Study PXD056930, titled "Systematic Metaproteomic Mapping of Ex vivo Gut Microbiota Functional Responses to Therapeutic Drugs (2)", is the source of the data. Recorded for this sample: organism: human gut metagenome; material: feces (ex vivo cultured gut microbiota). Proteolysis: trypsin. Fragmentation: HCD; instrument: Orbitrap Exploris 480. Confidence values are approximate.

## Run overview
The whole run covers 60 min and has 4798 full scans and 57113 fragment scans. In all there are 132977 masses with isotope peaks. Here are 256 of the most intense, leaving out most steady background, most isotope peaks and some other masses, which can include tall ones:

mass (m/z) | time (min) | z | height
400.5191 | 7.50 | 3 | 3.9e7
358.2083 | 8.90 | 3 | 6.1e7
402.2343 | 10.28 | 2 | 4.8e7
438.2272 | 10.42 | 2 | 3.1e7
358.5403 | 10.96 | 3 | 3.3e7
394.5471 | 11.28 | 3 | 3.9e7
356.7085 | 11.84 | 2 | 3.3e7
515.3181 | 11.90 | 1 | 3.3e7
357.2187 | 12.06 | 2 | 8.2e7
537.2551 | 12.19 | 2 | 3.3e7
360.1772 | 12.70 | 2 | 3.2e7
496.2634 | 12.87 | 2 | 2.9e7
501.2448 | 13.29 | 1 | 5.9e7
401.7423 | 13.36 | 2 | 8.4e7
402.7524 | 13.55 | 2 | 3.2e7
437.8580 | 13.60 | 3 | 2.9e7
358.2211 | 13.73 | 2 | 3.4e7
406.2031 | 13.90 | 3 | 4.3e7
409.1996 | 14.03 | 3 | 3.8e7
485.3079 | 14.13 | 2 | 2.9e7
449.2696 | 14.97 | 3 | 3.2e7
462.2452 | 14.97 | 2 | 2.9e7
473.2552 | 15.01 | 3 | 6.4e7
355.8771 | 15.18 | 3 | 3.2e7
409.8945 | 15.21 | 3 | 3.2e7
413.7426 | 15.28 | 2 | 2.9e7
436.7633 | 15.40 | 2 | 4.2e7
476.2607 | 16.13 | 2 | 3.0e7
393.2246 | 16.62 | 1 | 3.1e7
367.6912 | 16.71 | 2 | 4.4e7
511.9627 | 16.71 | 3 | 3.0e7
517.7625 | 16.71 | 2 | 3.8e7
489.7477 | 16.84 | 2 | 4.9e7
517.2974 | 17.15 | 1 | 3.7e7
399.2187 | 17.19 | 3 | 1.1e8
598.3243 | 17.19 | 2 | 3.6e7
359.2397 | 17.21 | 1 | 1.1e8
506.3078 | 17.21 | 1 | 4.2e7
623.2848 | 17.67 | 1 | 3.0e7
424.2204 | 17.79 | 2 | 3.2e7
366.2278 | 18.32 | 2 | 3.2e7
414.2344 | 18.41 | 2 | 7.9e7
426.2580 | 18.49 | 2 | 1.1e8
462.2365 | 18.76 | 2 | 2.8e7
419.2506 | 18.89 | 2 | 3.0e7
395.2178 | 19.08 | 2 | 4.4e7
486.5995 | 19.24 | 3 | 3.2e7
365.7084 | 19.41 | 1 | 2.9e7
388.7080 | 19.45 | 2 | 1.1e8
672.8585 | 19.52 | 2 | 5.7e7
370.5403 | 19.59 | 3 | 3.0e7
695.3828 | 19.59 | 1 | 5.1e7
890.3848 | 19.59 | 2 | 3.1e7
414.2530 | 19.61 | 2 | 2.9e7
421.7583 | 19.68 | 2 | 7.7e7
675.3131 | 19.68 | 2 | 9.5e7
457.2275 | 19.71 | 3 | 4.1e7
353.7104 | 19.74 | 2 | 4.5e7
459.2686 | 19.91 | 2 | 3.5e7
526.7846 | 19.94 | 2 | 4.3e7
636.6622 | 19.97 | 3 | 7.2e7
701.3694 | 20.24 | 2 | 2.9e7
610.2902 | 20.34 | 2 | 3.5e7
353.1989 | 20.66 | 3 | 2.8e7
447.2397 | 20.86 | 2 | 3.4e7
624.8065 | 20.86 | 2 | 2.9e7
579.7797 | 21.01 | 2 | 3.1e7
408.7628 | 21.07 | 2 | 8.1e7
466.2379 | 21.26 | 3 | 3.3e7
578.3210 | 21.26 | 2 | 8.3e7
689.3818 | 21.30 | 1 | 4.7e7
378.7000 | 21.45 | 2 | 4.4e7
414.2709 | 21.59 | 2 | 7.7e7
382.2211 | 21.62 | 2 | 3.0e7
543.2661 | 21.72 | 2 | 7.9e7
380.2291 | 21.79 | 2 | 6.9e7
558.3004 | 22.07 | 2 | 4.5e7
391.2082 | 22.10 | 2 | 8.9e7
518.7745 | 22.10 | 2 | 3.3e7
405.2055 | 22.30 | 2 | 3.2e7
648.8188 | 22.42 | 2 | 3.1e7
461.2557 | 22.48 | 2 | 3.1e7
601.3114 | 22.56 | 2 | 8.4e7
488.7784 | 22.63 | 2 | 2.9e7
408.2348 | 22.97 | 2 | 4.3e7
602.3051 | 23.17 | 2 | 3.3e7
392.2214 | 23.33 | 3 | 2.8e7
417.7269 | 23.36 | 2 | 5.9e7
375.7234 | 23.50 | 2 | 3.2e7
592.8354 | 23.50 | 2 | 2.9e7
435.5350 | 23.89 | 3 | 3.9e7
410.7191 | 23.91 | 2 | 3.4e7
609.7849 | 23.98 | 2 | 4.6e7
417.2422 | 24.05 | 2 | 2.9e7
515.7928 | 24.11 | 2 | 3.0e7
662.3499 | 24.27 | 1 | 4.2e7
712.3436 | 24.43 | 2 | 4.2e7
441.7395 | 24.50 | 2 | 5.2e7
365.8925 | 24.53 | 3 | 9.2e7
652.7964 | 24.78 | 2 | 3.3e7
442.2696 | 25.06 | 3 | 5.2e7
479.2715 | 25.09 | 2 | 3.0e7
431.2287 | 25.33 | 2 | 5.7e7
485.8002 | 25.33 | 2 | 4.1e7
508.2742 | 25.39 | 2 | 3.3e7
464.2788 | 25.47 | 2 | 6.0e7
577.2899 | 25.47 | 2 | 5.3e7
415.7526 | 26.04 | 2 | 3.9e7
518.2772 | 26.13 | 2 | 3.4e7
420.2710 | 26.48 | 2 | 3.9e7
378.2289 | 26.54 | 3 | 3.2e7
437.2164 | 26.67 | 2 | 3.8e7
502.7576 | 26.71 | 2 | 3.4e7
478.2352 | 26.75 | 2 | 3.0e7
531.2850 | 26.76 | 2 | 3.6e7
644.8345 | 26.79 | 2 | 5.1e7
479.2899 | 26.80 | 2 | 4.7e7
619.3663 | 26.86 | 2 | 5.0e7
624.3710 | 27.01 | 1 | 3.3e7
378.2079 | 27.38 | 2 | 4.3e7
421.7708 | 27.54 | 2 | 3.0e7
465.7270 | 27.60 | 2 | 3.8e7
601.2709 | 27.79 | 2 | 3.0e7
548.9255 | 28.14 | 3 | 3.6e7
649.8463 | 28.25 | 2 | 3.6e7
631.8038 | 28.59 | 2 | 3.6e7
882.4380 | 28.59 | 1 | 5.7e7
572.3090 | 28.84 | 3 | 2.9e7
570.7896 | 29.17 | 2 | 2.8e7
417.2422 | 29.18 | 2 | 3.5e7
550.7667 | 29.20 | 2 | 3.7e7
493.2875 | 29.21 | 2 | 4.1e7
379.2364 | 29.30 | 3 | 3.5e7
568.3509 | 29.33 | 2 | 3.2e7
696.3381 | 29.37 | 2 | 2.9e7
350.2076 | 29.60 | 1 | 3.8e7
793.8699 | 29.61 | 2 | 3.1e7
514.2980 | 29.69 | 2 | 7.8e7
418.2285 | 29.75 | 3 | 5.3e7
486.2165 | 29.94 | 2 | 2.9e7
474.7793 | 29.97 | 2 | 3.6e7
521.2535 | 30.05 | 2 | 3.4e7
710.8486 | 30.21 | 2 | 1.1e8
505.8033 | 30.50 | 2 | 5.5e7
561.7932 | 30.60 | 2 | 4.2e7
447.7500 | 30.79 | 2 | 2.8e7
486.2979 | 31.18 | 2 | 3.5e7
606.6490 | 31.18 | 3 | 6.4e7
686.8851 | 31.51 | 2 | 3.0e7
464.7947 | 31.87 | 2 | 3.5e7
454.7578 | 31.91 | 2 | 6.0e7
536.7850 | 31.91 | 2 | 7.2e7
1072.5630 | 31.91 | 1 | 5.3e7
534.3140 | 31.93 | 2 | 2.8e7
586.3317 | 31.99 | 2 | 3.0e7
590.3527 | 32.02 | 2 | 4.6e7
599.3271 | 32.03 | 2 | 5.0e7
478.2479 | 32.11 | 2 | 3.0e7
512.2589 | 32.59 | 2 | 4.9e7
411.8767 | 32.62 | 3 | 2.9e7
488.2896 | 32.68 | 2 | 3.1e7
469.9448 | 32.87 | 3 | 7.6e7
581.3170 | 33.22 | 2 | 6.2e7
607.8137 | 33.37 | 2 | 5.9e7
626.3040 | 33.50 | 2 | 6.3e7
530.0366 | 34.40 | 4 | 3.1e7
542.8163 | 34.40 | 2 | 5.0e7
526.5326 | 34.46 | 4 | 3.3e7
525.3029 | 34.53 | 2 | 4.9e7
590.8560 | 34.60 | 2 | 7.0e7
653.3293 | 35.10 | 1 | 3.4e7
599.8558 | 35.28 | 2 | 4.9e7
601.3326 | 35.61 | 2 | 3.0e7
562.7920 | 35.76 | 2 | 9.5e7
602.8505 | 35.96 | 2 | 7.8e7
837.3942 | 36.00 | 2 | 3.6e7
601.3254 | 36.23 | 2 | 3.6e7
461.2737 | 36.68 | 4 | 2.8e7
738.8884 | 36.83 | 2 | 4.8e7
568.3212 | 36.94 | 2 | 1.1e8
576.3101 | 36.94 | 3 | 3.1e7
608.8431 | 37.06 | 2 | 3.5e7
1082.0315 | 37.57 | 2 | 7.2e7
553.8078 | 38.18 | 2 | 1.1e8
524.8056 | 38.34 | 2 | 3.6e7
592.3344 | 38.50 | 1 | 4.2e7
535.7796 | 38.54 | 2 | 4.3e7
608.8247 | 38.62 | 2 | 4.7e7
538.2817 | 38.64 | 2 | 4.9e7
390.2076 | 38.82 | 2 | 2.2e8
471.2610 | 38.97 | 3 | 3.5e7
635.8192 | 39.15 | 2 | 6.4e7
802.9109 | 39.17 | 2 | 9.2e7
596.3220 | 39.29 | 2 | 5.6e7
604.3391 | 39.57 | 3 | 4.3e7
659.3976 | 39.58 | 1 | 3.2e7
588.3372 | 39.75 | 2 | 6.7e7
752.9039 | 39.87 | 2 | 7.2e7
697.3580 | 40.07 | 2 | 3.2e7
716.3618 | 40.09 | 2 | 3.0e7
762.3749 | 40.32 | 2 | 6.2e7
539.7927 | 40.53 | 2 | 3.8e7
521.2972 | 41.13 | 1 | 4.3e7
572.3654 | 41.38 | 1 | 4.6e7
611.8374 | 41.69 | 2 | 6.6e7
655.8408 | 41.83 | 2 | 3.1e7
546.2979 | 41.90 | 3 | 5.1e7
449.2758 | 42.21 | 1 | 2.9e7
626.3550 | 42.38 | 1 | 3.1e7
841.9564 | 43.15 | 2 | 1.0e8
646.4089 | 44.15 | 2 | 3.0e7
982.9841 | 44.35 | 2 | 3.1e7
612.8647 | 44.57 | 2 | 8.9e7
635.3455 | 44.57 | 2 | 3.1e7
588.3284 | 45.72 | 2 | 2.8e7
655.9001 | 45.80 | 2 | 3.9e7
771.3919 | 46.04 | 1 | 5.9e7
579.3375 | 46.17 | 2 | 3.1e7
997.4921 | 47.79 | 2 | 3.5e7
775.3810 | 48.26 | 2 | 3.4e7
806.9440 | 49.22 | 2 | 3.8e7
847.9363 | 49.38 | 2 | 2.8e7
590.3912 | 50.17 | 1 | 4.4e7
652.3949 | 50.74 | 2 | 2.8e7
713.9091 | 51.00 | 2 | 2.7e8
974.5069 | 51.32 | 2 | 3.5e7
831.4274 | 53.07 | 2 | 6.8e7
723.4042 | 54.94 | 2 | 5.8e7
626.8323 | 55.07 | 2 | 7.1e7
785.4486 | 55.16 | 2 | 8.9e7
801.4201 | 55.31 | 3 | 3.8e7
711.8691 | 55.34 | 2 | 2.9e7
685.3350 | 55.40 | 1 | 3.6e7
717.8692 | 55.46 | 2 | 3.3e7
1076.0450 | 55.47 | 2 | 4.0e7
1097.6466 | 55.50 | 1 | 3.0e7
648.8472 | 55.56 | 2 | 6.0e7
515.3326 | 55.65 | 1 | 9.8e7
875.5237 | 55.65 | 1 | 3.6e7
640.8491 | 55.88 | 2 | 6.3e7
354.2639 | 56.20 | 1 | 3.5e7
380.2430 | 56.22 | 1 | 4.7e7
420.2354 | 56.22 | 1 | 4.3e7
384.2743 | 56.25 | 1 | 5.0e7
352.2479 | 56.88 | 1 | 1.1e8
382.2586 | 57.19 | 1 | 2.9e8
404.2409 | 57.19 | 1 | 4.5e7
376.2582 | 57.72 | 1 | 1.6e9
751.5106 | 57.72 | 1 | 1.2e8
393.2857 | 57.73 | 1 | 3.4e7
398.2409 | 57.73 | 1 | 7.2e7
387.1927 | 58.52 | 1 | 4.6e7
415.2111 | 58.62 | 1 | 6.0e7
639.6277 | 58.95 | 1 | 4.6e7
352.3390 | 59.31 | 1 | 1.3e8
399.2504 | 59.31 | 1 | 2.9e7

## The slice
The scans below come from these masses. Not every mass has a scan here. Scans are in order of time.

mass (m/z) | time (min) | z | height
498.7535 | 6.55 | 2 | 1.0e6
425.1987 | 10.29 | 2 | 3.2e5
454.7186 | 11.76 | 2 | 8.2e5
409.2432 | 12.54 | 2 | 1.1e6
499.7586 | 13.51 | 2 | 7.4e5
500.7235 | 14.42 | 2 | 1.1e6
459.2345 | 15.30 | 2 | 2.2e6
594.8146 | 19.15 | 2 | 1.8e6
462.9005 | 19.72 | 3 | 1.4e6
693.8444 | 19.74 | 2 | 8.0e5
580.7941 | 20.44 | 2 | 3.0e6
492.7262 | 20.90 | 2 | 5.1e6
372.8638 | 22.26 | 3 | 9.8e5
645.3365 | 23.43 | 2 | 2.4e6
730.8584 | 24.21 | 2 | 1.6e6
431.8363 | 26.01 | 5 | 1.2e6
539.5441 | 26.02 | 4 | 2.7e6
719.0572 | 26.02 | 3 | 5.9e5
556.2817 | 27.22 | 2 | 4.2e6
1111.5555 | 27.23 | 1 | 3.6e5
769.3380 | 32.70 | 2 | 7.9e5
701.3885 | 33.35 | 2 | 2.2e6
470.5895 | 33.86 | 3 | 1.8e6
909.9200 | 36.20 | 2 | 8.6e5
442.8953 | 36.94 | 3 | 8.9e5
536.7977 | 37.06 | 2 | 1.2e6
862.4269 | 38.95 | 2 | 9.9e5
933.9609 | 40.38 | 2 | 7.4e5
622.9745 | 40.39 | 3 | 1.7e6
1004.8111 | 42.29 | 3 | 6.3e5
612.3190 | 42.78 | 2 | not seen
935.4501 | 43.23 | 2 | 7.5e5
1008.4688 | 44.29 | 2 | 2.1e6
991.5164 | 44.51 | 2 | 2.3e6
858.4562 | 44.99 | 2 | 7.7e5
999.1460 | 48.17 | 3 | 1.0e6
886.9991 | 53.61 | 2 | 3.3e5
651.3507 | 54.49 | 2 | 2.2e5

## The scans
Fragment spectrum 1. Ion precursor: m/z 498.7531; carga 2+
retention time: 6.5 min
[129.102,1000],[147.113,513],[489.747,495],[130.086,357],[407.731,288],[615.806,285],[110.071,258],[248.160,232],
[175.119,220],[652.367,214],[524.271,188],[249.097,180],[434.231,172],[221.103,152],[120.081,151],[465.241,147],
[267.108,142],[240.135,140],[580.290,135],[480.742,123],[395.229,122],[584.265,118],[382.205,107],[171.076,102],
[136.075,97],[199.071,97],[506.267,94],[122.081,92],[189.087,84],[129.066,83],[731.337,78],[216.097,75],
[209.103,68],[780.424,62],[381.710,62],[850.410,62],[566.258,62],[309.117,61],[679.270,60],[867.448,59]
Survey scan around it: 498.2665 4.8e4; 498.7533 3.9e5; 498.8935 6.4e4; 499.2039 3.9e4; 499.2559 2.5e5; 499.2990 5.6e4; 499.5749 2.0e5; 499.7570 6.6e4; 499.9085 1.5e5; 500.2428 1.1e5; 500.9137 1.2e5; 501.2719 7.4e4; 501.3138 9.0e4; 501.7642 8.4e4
Proposed sequence: ESQKEFTK (almost certain)
Fragment annotation: 120.081 Imm-F; 129.102 y1-H2O; 130.086 y1-NH3; 147.113 y1; 189.087 a2; 199.071 b2-H2O; 216.097 internal SQ; 248.160 y2; 381.710 y6-H2O++; 382.205 y6-NH3++; 395.229 y3; 434.231 y7++; 489.747 parent-H2O++; 524.271 y4; 584.265 b5-H2O; 652.367 y5; 731.337 b6-H2O; 780.424 y6

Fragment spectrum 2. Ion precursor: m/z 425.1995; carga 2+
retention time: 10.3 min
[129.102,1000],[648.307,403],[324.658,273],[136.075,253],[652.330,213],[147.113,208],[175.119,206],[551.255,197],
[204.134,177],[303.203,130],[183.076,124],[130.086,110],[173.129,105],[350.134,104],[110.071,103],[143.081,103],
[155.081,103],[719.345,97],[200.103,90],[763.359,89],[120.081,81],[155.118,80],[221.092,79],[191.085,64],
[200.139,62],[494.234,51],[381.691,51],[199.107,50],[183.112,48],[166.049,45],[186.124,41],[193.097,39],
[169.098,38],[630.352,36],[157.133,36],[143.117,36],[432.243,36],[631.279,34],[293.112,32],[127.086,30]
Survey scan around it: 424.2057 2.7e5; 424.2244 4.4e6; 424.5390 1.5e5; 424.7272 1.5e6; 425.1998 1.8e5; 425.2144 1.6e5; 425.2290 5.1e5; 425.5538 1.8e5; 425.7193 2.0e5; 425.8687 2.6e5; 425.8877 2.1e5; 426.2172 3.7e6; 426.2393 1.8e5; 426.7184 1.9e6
Proposed sequence: no confident match

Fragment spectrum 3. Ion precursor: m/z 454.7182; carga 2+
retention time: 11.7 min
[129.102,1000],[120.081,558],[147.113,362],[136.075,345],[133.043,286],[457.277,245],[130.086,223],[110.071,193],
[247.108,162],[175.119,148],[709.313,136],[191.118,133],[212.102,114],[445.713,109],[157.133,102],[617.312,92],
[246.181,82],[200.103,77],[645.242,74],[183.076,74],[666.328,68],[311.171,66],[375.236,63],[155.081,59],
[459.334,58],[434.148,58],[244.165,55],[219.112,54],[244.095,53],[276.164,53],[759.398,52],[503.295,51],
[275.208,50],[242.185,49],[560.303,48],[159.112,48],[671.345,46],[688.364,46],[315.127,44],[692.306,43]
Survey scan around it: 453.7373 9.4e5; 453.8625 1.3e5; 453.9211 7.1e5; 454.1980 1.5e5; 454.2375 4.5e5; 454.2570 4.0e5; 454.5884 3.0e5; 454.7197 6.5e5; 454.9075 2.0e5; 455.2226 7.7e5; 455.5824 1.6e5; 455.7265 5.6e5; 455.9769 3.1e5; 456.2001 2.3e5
Proposed sequence: QYC[Carbamidomethyl]PNVK (more likely than not)
Fragment annotation: 129.102 y1-H2O; 130.086 y1-NH3; 133.043 Imm-C(cam); 136.075 Imm-Y; 147.113 y1; 246.181 y2; 311.171 internal PNV; 434.148 b3-H2O; 445.713 parent-H2O++; 457.277 y4; 617.312 y5; 645.242 b5-H2O

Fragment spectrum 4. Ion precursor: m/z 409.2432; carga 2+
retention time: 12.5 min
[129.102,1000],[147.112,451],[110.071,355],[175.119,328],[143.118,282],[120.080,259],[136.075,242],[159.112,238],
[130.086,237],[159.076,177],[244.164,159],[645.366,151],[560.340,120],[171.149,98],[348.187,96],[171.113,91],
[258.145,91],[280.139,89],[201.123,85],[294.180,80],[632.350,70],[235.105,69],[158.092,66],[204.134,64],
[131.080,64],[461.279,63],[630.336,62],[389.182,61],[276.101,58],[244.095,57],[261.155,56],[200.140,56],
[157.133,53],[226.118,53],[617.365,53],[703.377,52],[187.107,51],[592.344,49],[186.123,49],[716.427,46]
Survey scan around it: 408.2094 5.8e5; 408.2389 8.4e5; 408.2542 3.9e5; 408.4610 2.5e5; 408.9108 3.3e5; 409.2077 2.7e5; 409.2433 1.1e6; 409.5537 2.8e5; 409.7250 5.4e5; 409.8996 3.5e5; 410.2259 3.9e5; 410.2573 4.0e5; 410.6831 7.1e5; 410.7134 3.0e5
Proposed sequence: TGVVLSNK (almost certain)
Fragment annotation: 129.102 y1-H2O; 130.086 y1-NH3; 131.080 a2; 147.112 y1; 159.076 b2; 258.145 b3; 261.155 y2; 348.187 y3; 560.340 y5; 716.427 y7

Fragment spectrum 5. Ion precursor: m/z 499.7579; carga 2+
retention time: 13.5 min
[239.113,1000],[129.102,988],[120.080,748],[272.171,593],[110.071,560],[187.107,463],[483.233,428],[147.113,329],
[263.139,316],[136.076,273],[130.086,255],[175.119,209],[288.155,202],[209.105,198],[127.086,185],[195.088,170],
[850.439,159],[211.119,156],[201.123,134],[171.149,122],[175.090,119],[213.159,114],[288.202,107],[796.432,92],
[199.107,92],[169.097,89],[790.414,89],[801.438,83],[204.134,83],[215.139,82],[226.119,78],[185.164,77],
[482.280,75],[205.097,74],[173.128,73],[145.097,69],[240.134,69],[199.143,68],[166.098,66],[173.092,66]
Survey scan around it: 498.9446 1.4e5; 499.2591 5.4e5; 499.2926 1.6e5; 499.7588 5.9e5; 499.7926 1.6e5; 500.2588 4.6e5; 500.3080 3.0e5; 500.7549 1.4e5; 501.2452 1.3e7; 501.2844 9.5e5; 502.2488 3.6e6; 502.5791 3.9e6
Proposed sequence: AHLC[Carbamidomethyl]AIEGK (less likely)
Fragment annotation: 110.071 Imm-H; 129.102 y1-H2O; 130.086 y1-NH3; 147.113 y1; 187.107 y2-NH3; 204.134 y2; 209.105 b2; 790.414 y7

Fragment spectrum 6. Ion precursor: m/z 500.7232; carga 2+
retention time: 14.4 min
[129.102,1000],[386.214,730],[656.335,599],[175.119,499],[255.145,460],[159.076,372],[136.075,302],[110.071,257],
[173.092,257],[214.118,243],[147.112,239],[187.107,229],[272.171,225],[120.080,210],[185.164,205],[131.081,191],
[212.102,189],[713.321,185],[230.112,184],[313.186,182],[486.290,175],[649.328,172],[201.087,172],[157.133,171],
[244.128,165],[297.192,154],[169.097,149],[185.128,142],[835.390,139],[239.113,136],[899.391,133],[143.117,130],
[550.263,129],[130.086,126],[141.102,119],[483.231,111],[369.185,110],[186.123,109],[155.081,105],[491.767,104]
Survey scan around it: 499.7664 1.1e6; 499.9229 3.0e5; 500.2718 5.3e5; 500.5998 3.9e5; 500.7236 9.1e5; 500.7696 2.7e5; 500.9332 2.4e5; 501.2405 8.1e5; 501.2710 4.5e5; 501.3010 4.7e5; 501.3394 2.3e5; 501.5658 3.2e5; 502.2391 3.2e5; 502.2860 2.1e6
Proposed sequence: TGEYM[Oxidation]ERV (highly likely)
Fragment annotation: 131.081 a2; 136.075 Imm-Y; 159.076 b2; 550.263 y4; 649.328 y5-CH4SO; 713.321 y5; 835.390 y7-CH4SO; 899.391 y7

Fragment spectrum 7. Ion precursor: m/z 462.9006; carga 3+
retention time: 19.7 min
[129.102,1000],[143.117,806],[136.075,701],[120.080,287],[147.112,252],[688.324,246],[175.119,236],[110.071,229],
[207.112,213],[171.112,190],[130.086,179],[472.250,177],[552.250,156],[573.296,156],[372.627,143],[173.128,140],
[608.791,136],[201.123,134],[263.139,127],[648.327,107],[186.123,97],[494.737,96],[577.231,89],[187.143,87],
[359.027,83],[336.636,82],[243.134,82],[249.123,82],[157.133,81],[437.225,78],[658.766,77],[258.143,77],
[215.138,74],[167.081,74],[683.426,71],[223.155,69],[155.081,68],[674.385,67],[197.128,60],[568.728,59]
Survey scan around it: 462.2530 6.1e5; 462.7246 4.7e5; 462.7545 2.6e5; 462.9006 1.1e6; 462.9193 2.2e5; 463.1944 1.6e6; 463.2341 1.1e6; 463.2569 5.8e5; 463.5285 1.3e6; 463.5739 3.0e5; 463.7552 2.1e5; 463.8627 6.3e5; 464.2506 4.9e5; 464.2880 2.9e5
Proposed sequence: GILDDGKDTPAER (almost certain)
Fragment annotation: 143.117 a2; 171.112 b2; 175.119 y1; 437.225 y8++; 472.250 y4; 494.737 y9++; 552.250 y10++; 573.296 y5; 608.791 y11++; 688.324 y6

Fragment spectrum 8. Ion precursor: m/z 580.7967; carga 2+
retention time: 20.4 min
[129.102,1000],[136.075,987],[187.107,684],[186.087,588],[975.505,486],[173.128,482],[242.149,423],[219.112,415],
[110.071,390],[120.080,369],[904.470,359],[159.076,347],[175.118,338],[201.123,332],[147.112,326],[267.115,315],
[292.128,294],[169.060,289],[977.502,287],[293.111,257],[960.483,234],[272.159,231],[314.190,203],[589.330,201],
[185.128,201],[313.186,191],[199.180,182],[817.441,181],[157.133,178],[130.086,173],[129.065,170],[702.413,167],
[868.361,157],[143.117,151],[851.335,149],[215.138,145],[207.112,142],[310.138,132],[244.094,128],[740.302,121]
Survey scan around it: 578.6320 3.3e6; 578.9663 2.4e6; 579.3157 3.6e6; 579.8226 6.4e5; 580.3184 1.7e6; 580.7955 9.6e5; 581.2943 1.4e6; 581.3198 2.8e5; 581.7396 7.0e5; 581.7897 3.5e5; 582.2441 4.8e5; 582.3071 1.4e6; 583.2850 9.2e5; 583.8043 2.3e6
Proposed sequence: GQASDIEITAR (almost certain)
Fragment annotation: 169.060 b2-NH3; 175.118 y1; 186.087 b2; 589.330 y5; 702.413 y6; 817.441 y7; 904.470 y8; 975.505 y9

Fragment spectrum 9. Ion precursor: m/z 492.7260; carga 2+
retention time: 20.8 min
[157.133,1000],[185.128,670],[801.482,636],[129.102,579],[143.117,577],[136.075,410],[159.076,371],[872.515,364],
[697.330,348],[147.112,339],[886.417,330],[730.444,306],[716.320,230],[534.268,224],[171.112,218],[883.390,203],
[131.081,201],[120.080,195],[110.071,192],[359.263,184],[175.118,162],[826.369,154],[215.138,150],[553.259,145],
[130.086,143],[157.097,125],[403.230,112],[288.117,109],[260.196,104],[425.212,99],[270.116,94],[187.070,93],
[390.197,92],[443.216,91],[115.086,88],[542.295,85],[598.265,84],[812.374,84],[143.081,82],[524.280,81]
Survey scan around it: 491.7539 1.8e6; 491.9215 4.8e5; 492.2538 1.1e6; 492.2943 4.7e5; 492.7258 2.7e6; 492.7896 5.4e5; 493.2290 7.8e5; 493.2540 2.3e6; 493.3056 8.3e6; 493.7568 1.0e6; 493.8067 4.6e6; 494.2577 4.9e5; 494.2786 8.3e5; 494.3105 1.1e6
Compared with scan 6, the neutral mass is about 15.99 Da lighter. Shared peaks include scan 6's b2. Shifted by that mass: scan 6's y4 to 534.268, y5 to 697.330, y7 to 883.390.
Proposed sequence: TGEYMERV (almost certain)
Fragment annotation: 131.081 a2; 136.075 Imm-Y; 159.076 b2; 288.117 b3; 403.230 y3; 534.268 y4; 697.330 y5; 826.369 y6; 883.390 y7

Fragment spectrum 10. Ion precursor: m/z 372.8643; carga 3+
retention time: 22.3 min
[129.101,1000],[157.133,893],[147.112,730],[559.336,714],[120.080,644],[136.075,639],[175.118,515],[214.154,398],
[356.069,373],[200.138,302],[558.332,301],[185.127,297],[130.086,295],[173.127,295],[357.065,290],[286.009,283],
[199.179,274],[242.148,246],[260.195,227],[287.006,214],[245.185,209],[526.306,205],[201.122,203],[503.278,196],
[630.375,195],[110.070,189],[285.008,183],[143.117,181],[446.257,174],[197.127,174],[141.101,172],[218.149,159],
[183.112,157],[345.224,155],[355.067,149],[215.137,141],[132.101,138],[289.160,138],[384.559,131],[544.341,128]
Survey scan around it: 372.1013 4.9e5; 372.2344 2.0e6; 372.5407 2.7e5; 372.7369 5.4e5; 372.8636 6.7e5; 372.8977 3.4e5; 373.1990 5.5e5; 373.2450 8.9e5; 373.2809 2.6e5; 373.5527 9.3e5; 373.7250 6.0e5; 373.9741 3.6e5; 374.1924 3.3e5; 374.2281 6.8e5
Proposed sequence: not identified

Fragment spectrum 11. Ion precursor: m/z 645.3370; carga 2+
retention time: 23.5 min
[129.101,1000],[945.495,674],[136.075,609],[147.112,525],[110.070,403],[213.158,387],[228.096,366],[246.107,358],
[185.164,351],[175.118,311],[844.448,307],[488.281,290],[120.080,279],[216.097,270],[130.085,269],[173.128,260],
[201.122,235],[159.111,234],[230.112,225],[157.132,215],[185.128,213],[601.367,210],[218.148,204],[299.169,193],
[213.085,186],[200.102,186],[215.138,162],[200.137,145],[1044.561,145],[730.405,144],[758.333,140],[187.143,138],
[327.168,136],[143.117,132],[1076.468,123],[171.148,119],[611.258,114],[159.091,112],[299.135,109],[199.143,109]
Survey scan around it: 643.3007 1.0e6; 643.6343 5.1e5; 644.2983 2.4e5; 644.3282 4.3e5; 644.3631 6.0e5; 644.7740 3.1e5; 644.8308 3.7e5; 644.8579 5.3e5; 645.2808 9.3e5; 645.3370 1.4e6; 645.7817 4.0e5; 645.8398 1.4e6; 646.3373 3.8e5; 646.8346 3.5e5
Proposed sequence: SGTVTNEIGNAVK (almost certain)
Fragment annotation: 129.101 y1-H2O; 130.085 y1-NH3; 147.112 y1; 228.096 b3-H2O; 246.107 b3; 327.168 b4-H2O; 488.281 y5; 601.367 y6; 730.405 y7; 844.448 y8; 945.495 y9; 1044.561 y10

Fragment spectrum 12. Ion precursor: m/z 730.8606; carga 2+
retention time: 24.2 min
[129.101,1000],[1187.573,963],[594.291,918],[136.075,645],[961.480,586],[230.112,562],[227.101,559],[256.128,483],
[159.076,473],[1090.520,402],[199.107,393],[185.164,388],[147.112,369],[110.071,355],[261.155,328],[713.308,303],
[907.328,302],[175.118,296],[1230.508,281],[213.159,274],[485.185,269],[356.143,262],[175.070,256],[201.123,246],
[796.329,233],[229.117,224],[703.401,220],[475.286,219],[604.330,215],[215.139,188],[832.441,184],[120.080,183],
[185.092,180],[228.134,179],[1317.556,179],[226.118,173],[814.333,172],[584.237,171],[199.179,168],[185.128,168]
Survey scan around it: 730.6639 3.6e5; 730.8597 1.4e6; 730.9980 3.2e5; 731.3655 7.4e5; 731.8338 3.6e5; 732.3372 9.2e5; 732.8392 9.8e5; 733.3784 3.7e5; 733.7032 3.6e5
Proposed sequence: SSVPEEEVETINK (almost certain)
Fragment annotation: 129.101 y1-H2O; 147.112 y1; 175.070 b2; 256.128 b3-H2O; 261.155 y2; 356.143 internal PEE; 475.286 y4; 485.185 internal PEEE; 594.291 y10++; 604.330 y5; 703.401 y6; 832.441 y7; 961.480 y8; 1090.520 y9; 1187.573 y10

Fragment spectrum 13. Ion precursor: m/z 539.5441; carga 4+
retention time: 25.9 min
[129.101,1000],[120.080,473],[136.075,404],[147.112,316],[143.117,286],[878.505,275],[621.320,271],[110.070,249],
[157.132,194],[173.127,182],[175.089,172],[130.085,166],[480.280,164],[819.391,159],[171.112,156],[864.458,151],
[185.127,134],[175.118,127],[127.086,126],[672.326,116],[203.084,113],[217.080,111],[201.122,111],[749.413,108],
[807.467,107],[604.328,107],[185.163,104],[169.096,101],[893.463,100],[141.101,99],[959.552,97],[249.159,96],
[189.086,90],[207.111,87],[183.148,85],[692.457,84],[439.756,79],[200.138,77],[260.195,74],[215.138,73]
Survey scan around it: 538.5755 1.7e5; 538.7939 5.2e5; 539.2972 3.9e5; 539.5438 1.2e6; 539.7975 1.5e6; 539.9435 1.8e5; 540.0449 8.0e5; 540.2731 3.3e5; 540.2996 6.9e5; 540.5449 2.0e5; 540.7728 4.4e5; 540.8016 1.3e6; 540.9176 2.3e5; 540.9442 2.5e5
Proposed sequence: GLVHGDYGKTPAPIKPEFTK (highly likely)
Fragment annotation: 110.070 Imm-H; 120.080 Imm-F; 129.101 y1-H2O; 130.085 y1-NH3; 136.075 Imm-Y; 143.117 a2; 147.112 y1; 171.112 b2; 480.280 y8++; 621.320 y5; 749.413 y6; 959.552 y8

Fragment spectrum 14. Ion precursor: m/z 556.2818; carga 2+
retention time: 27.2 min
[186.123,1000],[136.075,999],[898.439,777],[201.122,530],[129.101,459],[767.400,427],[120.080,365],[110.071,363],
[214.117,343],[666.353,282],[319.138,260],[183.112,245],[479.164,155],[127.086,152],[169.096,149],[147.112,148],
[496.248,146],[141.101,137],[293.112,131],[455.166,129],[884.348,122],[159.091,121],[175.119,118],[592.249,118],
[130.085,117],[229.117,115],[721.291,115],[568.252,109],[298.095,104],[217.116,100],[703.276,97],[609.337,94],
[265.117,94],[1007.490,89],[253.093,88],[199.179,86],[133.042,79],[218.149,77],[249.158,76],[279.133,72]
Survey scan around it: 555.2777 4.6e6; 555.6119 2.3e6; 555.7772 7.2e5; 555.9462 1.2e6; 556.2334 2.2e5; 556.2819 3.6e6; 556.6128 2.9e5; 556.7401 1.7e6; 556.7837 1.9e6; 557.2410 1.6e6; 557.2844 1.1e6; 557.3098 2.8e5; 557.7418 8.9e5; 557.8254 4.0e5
Proposed sequence: NVMTGIYTGR (almost certain)
Fragment annotation: 136.075 Imm-Y; 175.119 y1; 186.123 a2; 214.117 b2; 265.117 internal YT; 496.248 y4; 609.337 y5; 666.353 y6; 767.400 y7; 898.439 y8

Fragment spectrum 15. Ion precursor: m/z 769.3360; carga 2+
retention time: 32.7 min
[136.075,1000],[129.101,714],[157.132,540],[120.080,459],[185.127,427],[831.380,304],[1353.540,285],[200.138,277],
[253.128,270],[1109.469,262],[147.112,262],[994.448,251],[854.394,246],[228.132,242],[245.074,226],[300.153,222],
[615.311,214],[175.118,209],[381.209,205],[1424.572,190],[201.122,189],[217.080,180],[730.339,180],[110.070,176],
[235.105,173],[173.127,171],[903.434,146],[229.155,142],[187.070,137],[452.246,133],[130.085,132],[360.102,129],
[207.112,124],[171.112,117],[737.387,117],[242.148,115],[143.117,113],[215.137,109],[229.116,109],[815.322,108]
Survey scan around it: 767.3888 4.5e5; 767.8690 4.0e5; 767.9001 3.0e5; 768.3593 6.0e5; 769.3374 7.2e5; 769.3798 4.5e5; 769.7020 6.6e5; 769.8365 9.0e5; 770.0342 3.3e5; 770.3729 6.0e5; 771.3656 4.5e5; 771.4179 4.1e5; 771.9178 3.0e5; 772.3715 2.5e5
Proposed sequence: IADEDYTDYASFK (almost certain)
Fragment annotation: 120.080 Imm-F; 129.101 y1-H2O; 130.085 y1-NH3; 136.075 Imm-Y; 147.112 y1; 157.132 a2; 185.127 b2; 187.070 internal AD; 207.112 internal YA-CO; 217.080 internal TD; 235.105 internal YA; 245.074 internal DE; 300.153 b3; 360.102 internal DED; 381.209 y3; 452.246 y4; 615.311 y5; 730.339 y6; 831.380 y7; 994.448 y8; 1109.469 y9; 1353.540 y11; 1424.572 y12

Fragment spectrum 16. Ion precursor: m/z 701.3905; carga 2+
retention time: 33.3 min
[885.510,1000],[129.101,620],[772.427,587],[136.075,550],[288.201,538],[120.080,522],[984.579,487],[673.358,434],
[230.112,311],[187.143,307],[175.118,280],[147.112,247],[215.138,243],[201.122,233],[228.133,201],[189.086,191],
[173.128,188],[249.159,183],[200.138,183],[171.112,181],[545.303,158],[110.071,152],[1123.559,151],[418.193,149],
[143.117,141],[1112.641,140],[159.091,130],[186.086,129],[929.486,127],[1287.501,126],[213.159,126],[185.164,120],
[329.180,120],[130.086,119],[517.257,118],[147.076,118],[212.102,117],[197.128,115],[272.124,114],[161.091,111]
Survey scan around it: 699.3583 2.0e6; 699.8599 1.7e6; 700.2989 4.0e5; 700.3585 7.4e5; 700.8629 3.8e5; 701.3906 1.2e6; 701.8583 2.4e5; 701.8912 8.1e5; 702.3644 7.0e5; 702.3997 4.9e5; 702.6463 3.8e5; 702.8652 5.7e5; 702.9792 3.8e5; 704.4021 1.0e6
Proposed sequence: TSTQVLVQAADLR (almost certain)
Fragment annotation: 161.091 a2; 175.118 y1; 185.164 internal VL-CO; 189.086 b2; 200.138 internal QV-CO; 212.102 internal TQ-H2O; 213.159 internal VL; 228.133 internal QV; 230.112 internal TQ; 272.124 b3-H2O; 288.201 y2; 329.180 internal TQV; 418.193 b4; 517.257 b5; 545.303 y5; 673.358 y6; 772.427 y7; 885.510 y8; 984.579 y9; 1112.641 y10

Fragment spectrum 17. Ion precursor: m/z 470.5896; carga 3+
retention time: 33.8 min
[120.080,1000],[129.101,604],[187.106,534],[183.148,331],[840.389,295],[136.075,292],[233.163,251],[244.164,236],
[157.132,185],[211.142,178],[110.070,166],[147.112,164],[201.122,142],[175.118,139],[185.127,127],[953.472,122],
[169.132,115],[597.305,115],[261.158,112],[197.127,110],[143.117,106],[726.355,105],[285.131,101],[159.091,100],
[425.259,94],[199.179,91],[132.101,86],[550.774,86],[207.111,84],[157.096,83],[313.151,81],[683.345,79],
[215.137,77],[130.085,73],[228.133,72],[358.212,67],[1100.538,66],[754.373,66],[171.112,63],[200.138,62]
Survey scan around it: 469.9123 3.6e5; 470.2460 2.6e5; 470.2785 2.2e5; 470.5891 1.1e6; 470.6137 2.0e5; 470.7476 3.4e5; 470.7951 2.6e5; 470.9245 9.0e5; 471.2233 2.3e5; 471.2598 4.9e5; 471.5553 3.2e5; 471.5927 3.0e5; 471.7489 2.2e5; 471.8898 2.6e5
Proposed sequence: VPLFINEGDHIR (almost certain)
Fragment annotation: 110.070 Imm-H; 120.080 Imm-F; 169.132 a2; 175.118 y1; 197.127 b2; 358.212 internal PLF; 425.259 y3; 550.774 y9++; 597.305 y5; 840.389 y7; 953.472 y8; 1100.538 y9

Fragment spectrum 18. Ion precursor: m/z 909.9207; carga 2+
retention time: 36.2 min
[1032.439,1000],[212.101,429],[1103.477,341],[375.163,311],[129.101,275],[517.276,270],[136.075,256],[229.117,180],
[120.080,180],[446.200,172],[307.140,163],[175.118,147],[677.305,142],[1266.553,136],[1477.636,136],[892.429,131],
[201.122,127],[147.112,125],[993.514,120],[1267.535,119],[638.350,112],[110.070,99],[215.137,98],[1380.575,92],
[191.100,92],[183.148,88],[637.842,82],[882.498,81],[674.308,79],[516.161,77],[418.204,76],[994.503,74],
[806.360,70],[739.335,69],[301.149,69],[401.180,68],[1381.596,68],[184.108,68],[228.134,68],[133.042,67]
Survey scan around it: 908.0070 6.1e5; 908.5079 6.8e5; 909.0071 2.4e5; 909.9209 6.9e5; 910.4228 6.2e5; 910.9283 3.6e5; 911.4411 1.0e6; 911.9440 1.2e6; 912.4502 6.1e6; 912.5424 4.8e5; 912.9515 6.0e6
Proposed sequence: LDLPNYAPEEC[Carbamidomethyl]PIC[Carbamidomethyl]K (almost certain)
Fragment annotation: 129.101 y1-H2O; 133.042 Imm-C(cam); 136.075 Imm-Y; 147.112 y1; 184.108 internal PN-CO; 201.122 a2; 212.101 internal PN; 229.117 b2; 307.140 y2; 375.163 internal PNY; 446.200 internal PNYA; 517.276 y4; 677.305 y5; 1032.439 y8; 1103.477 y9; 1266.553 y10; 1380.575 y11; 1381.596 b12-H2O; 1477.636 y12

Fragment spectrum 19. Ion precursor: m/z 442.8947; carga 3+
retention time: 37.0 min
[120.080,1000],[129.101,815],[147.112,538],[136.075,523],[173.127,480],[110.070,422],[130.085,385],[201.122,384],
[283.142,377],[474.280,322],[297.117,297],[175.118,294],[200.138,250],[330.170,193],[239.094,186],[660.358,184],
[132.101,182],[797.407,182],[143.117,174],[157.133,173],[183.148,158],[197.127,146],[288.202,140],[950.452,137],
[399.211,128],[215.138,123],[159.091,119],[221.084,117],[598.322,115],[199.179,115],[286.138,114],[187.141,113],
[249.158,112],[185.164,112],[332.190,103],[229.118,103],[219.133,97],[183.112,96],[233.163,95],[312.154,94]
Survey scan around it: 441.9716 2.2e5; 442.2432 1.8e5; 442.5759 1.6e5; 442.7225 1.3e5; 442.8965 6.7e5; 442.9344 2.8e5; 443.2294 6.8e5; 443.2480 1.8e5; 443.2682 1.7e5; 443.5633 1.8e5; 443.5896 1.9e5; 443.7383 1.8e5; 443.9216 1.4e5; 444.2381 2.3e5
Proposed sequence: MGDLLHLDDAVK (highly likely)
Fragment annotation: 110.070 Imm-H; 129.101 y1-H2O; 130.085 y1-NH3; 147.112 y1; 286.138 internal GDL; 399.211 y7++; 598.322 y11++; 660.358 y6; 797.407 y7

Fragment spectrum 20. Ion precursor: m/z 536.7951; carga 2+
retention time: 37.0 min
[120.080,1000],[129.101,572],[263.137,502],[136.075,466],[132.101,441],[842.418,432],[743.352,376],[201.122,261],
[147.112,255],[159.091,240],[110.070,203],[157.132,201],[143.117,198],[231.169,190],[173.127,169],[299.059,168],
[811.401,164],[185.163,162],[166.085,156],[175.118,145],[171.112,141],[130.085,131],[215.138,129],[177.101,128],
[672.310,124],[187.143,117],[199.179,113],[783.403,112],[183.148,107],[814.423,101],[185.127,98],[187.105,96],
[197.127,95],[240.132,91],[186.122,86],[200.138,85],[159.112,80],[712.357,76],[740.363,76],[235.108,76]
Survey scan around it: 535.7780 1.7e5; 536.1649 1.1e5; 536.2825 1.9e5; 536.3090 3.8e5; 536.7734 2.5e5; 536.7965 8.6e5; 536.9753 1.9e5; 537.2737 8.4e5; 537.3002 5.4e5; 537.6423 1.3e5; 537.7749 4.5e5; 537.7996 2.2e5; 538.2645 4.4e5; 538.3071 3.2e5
Proposed sequence: KGDELEAVVL (almost certain)
Fragment annotation: 132.101 y1; 186.122 b2; 231.169 y2; 263.137 b5-H2O++; 672.310 b6; 743.352 b7; 814.423 a8; 842.418 b8

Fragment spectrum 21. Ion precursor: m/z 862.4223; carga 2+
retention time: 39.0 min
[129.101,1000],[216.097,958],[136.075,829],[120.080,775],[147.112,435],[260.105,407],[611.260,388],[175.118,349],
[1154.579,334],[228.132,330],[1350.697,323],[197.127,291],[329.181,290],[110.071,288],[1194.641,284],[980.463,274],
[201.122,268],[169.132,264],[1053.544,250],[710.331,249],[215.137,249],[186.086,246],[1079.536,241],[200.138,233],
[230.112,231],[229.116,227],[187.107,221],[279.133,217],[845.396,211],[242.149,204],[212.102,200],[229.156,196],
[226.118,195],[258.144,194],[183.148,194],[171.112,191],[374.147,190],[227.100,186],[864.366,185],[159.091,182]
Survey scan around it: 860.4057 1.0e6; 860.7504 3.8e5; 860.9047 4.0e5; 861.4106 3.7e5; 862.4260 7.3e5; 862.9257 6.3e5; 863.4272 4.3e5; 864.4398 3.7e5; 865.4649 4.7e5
Proposed sequence: TNIANMVNGVVN[Deamidated]GYEK (highly likely)
Fragment annotation: 129.101 y1-H2O; 136.075 Imm-Y; 147.112 y1; 216.097 b2; 258.144 y2-H2O; 329.181 b3; 611.260 y5; 710.331 y6; 980.463 y9; 1079.536 y10

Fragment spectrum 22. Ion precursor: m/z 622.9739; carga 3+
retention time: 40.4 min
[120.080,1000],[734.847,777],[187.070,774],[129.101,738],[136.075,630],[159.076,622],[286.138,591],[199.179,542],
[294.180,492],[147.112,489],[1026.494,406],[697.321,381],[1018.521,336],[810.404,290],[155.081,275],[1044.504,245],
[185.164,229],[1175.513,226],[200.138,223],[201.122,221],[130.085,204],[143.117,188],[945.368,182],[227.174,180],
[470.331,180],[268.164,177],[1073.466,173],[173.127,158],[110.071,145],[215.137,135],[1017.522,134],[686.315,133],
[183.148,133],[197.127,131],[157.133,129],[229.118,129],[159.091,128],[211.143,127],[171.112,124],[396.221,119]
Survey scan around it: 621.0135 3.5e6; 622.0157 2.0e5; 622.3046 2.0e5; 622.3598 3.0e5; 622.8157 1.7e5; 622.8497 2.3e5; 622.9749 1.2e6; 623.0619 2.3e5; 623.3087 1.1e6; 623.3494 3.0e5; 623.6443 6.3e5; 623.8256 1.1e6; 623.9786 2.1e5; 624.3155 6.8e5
Proposed sequence: DAVIPGLQKDYEEDFK (about even); DAVIPGIQKDYEEDFK (about even)
Fragment annotation under the best match: 120.080 Imm-F; 129.101 y1-H2O; 130.085 y1-NH3; 136.075 Imm-Y; 143.117 internal AV-CO; 147.112 y1; 155.081 internal PG; 159.076 a2; 171.112 internal AV; 183.148 internal IP-CO; 187.070 b2; 211.143 internal IP; 268.164 internal IPG; 286.138 b3; 294.180 y2; 396.221 internal PGLQ; 686.315 y11++; 734.847 y12++; 1073.466 y8

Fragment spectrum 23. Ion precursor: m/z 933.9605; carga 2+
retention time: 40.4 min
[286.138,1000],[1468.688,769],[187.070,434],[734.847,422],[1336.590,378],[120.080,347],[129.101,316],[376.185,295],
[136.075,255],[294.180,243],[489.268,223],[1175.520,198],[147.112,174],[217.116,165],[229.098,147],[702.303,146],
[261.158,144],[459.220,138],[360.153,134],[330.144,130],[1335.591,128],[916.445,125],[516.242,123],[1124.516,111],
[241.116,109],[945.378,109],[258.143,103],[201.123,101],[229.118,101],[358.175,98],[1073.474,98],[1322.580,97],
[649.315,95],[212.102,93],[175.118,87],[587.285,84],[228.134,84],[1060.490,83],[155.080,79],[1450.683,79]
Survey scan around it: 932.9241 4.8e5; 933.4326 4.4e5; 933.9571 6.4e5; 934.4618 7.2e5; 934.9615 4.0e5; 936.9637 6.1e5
Proposed sequence: DAVIPGLQKDYEEDFK (about even); DAVIPGIQKDYEEDFK (about even)
Fragment annotation under the best match: 120.080 Imm-F; 129.101 y1-H2O; 136.075 Imm-Y; 147.112 y1; 155.080 internal PG; 187.070 b2; 258.143 a3; 286.138 b3; 294.180 y2; 734.847 y12++; 945.378 y7; 1073.474 y8; 1450.683 y12-H2O; 1468.688 y12

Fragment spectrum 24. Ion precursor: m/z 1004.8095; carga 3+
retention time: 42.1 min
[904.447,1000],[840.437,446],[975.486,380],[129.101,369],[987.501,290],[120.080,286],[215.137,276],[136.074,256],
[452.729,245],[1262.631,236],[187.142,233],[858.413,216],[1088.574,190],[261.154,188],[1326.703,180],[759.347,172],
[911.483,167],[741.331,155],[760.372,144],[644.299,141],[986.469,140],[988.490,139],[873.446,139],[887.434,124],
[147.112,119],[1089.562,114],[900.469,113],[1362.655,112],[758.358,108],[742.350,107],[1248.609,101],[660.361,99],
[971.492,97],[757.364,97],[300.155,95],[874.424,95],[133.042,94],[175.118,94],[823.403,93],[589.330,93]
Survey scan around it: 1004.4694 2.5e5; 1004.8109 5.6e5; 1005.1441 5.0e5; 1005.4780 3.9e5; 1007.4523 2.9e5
Proposed sequence: TLTAEDQVISAASC[Carbamidomethyl]TTNC[Carbamidomethyl]LAPM[Oxidation]ANTLNK at M+1 (highly likely)
Fragment annotation: 129.101 y1-H2O; 133.042 Imm-C(cam); 147.112 y1; 187.142 a2; 215.137 b2; 261.154 y2; 452.729 y8++; 589.330 y5; 644.299 internal PM[Oxidation]ANTL; 660.361 y6; 741.331 b7-H2O; 759.347 b7; 858.413 b8; 887.434 y8-NH3; 904.447 y8; 911.483 y9-CH4SO; 971.492 b9; 975.486 y9; 1088.574 y10; 1248.609 y11; 1362.655 y12

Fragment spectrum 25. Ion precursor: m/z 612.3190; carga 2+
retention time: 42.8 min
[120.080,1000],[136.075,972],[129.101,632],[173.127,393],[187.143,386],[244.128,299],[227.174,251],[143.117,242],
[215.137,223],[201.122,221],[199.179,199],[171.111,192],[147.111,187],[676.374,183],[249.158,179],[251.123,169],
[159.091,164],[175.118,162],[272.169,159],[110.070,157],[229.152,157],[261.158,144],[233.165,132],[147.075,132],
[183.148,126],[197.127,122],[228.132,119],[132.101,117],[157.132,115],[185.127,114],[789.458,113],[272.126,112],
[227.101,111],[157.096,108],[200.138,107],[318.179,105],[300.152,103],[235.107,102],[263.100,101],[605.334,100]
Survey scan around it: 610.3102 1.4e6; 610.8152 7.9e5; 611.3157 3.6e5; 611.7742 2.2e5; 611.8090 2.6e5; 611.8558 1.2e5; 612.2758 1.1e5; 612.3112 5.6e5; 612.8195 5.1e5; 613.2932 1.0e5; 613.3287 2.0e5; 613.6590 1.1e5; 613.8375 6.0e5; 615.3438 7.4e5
Proposed sequence: GVDYLAVSFPR (more likely than not)
Fragment annotation: 120.080 Imm-F; 129.101 a2; 136.075 Imm-Y; 143.117 internal AV-CO; 157.096 b2; 157.132 internal LA-CO; 171.111 internal AV; 175.118 y1; 185.127 internal LA; 235.107 internal SF; 244.128 a3; 272.126 b3; 272.169 y2; 605.334 y5; 676.374 y6; 789.458 y7

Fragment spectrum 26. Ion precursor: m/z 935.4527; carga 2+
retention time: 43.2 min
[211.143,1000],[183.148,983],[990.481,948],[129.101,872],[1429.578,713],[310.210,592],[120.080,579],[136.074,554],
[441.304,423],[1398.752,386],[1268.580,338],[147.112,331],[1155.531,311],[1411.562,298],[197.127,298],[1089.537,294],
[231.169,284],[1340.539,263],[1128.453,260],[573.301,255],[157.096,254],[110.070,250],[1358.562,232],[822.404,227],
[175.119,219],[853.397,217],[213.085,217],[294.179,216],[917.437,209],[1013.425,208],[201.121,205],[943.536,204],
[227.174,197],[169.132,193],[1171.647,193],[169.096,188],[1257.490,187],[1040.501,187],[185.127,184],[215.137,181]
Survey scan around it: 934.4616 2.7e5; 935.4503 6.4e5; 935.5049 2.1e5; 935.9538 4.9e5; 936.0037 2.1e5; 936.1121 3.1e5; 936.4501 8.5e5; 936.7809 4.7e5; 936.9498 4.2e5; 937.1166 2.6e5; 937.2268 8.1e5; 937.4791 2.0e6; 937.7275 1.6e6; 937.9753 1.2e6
Proposed sequence: DIHTGDTLC[Carbamidomethyl]DETAPIVL (highly likely)
Fragment annotation: 110.070 Imm-H; 201.121 a2; 231.169 y2; 310.210 internal PIV; 441.304 y4; 853.397 b8; 1013.425 b9; 1128.453 b10; 1257.490 b11; 1340.539 b12-H2O; 1411.562 b13-H2O; 1429.578 b13

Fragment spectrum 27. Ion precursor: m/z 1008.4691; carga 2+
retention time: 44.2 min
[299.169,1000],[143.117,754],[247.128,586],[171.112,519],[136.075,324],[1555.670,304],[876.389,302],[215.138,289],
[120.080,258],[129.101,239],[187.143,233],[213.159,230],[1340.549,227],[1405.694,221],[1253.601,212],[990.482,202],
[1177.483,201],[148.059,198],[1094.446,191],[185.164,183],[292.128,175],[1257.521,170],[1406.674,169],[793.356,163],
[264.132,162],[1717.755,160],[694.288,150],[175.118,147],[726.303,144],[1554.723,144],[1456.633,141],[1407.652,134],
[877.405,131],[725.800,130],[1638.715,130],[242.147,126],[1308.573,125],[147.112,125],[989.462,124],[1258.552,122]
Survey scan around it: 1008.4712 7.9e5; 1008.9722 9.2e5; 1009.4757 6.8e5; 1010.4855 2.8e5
Proposed sequence: GIQYGDEPDTHGWVTIVE (highly likely)
Fragment annotation: 136.075 Imm-Y; 143.117 a2; 148.059 y1; 171.112 b2; 185.164 internal IV-CO; 187.143 internal TI-CO; 213.159 internal IV; 215.138 internal TI; 242.147 internal IQ; 247.128 y2; 264.132 internal QY-CO; 292.128 internal QY; 299.169 b3; 694.288 internal PDTHGW; 876.389 b16-H2O++; 1253.601 y11; 1555.670 b14; 1638.715 b15-H2O; 1717.755 y15

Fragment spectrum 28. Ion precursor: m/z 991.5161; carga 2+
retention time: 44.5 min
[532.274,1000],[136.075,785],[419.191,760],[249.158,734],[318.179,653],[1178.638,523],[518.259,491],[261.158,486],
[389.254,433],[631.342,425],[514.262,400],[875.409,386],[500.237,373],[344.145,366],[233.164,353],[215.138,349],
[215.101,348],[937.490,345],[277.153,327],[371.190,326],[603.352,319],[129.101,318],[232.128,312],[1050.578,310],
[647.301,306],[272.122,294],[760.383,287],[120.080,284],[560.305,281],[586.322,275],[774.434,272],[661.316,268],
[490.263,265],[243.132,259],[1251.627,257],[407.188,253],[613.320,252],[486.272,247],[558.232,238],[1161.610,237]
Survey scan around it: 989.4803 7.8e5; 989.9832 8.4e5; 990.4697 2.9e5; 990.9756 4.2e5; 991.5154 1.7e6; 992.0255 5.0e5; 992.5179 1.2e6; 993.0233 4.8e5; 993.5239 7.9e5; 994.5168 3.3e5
Proposed sequence: YIADNNIQLYTINAIDK (highly likely)
Fragment annotation: 129.101 y1-H2O; 136.075 Imm-Y; 249.158 a2; 277.153 b2; 560.305 y5; 774.434 y7; 937.490 y8; 1050.578 y9; 1161.610 y10-NH3; 1178.638 y10

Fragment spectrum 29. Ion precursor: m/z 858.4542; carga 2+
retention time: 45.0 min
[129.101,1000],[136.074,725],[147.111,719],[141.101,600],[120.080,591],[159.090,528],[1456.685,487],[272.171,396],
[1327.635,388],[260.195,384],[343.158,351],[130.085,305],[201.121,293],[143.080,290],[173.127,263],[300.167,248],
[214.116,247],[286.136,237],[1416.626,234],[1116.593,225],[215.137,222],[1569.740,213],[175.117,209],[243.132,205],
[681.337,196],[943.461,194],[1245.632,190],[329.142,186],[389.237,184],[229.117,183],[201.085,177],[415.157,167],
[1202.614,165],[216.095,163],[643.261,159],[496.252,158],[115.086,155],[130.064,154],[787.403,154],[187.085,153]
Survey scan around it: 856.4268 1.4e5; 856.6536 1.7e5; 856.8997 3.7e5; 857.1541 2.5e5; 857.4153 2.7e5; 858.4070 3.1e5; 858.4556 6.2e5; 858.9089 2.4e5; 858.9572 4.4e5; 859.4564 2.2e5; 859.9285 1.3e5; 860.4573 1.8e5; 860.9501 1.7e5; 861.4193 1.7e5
Proposed sequence: AAAEQELTRIEDELK (more likely than not)
Fragment annotation: 115.086 a2; 129.101 y1-H2O; 130.085 y1-NH3; 143.080 b2; 147.111 y1; 214.116 b3; 260.195 y2; 329.142 internal AEQ; 343.158 b4; 389.237 y3; 787.403 y13++; 1327.635 b12; 1456.685 b13

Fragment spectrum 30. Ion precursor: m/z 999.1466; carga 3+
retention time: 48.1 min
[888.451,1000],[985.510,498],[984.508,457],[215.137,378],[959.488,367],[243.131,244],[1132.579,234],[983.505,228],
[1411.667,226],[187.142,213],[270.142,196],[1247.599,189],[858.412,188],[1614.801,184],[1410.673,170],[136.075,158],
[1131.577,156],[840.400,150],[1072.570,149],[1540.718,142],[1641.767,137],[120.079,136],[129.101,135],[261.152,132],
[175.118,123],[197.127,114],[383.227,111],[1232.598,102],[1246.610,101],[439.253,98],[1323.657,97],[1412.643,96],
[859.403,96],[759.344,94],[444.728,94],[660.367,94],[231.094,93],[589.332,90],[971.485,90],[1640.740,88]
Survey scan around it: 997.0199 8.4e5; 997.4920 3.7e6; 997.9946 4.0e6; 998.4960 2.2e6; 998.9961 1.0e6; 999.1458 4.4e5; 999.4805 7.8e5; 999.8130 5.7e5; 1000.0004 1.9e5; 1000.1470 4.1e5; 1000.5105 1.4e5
Proposed sequence: TLTAEDQVISAASC[Carbamidomethyl]TTNC[Carbamidomethyl]LAPMANTLNK (highly likely)
Fragment annotation: 129.101 y1-H2O; 187.142 a2; 197.127 b2-H2O; 215.137 b2; 261.152 y2; 444.728 y8++; 660.367 y6; 759.344 b7; 840.400 b8-H2O; 858.412 b8; 888.451 y8; 959.488 y9; 971.485 b9; 1072.570 y10; 1232.598 y11

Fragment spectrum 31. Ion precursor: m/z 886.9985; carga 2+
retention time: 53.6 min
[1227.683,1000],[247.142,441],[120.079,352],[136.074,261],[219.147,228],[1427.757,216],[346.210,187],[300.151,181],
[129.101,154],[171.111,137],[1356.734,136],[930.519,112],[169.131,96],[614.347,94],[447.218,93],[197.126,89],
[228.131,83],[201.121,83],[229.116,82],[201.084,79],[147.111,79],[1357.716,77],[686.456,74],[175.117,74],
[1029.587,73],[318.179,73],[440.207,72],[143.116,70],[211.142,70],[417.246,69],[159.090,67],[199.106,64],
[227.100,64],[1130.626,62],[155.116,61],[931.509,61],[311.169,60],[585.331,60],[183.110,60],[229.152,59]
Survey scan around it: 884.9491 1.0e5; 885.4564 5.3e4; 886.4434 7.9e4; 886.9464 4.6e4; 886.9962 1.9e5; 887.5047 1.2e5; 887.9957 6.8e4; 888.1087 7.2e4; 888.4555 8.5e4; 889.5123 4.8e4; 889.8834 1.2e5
Proposed sequence: VFVAEPTVEDTIAILR (almost certain)
Fragment annotation: 120.079 Imm-F; 143.116 internal VA-CO; 171.111 internal VA; 175.117 y1; 183.110 internal TV-H2O; 199.106 internal PT; 201.084 internal AE; 201.121 internal TV; 219.147 a2; 227.100 internal EP; 229.116 internal VE; 247.142 b2; 300.151 internal VAE; 318.179 internal FVA; 346.210 b3; 417.246 b4; 447.218 internal FVAE; 614.347 y11++; 686.456 y6; 930.519 y8; 1029.587 y9; 1130.626 y10; 1227.683 y11; 1356.734 y12; 1427.757 y13

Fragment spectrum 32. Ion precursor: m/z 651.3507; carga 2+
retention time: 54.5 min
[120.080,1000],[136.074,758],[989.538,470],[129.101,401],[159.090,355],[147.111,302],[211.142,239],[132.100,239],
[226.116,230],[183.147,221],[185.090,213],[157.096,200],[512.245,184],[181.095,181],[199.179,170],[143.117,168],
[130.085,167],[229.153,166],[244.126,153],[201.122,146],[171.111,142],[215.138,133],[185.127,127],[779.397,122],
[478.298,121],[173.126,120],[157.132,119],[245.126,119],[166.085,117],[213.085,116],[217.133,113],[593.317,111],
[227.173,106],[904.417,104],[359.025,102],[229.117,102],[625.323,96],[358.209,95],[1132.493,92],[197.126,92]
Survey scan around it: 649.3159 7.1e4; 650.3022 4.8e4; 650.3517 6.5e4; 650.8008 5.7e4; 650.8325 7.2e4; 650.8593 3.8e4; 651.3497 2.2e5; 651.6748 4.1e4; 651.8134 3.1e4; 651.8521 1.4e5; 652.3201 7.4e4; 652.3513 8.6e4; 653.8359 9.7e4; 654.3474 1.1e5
Proposed sequence: SPQPLWDIFAK (almost certain)
Fragment annotation: 120.080 Imm-F; 129.101 y1-H2O; 130.085 y1-NH3; 147.111 y1; 157.096 a2; 159.090 Imm-W; 185.090 b2; 201.122 y2-NH3; 478.298 y4; 512.245 internal PLWD; 779.397 y6; 989.538 y8

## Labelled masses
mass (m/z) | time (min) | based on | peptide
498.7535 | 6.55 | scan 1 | ESQKEFTK
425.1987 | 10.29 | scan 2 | unknown
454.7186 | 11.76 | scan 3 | QYC[Carbamidomethyl]PNVK (uncertain)
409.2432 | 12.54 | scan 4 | TGVVLSNK
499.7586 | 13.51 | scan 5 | AHLC[Carbamidomethyl]AIEGK (only a guess)
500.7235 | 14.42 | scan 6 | TGEYM[Oxidation]ERV
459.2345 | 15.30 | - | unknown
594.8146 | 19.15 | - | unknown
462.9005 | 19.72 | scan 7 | GILDDGKDTPAER
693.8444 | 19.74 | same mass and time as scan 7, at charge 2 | GILDDGKDTPAER
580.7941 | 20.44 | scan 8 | GQASDIEITAR
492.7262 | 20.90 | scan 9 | TGEYMERV
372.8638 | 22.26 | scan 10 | unknown
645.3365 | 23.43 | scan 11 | SGTVTNEIGNAVK
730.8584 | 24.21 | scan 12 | SSVPEEEVETINK
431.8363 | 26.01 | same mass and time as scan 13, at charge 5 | GLVHGDYGKTPAPIKPEFTK
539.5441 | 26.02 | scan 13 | GLVHGDYGKTPAPIKPEFTK
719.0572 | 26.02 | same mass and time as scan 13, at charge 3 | GLVHGDYGKTPAPIKPEFTK
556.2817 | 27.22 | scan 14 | NVMTGIYTGR
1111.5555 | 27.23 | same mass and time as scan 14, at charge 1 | NVMTGIYTGR
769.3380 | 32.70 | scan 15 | IADEDYTDYASFK
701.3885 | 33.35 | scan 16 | TSTQVLVQAADLR
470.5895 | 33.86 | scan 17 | VPLFINEGDHIR
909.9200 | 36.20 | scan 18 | LDLPNYAPEEC[Carbamidomethyl]PIC[Carbamidomethyl]K
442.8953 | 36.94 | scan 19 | MGDLLHLDDAVK
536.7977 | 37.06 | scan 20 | KGDELEAVVL
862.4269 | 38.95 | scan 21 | TNIANMVNGVVN[Deamidated]GYEK
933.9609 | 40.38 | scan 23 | DAVIPGLQKDYEEDFK (I or L uncertain)
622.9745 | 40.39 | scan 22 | DAVIPGLQKDYEEDFK (I or L uncertain)
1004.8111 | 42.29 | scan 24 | TLTAEDQVISAASC[Carbamidomethyl]TTNC[Carbamidomethyl]LAPM[Oxidation]ANTLNK at M+1
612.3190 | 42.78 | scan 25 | GVDYLAVSFPR (uncertain)
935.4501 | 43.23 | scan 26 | DIHTGDTLC[Carbamidomethyl]DETAPIVL
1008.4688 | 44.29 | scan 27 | GIQYGDEPDTHGWVTIVE
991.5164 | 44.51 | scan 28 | YIADNNIQLYTINAIDK
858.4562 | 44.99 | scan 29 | AAAEQELTRIEDELK (uncertain)
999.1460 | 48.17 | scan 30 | TLTAEDQVISAASC[Carbamidomethyl]TTNC[Carbamidomethyl]LAPMANTLNK
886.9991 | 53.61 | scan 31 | VFVAEPTVEDTIAILR
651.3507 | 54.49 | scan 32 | SPQPLWDIFAK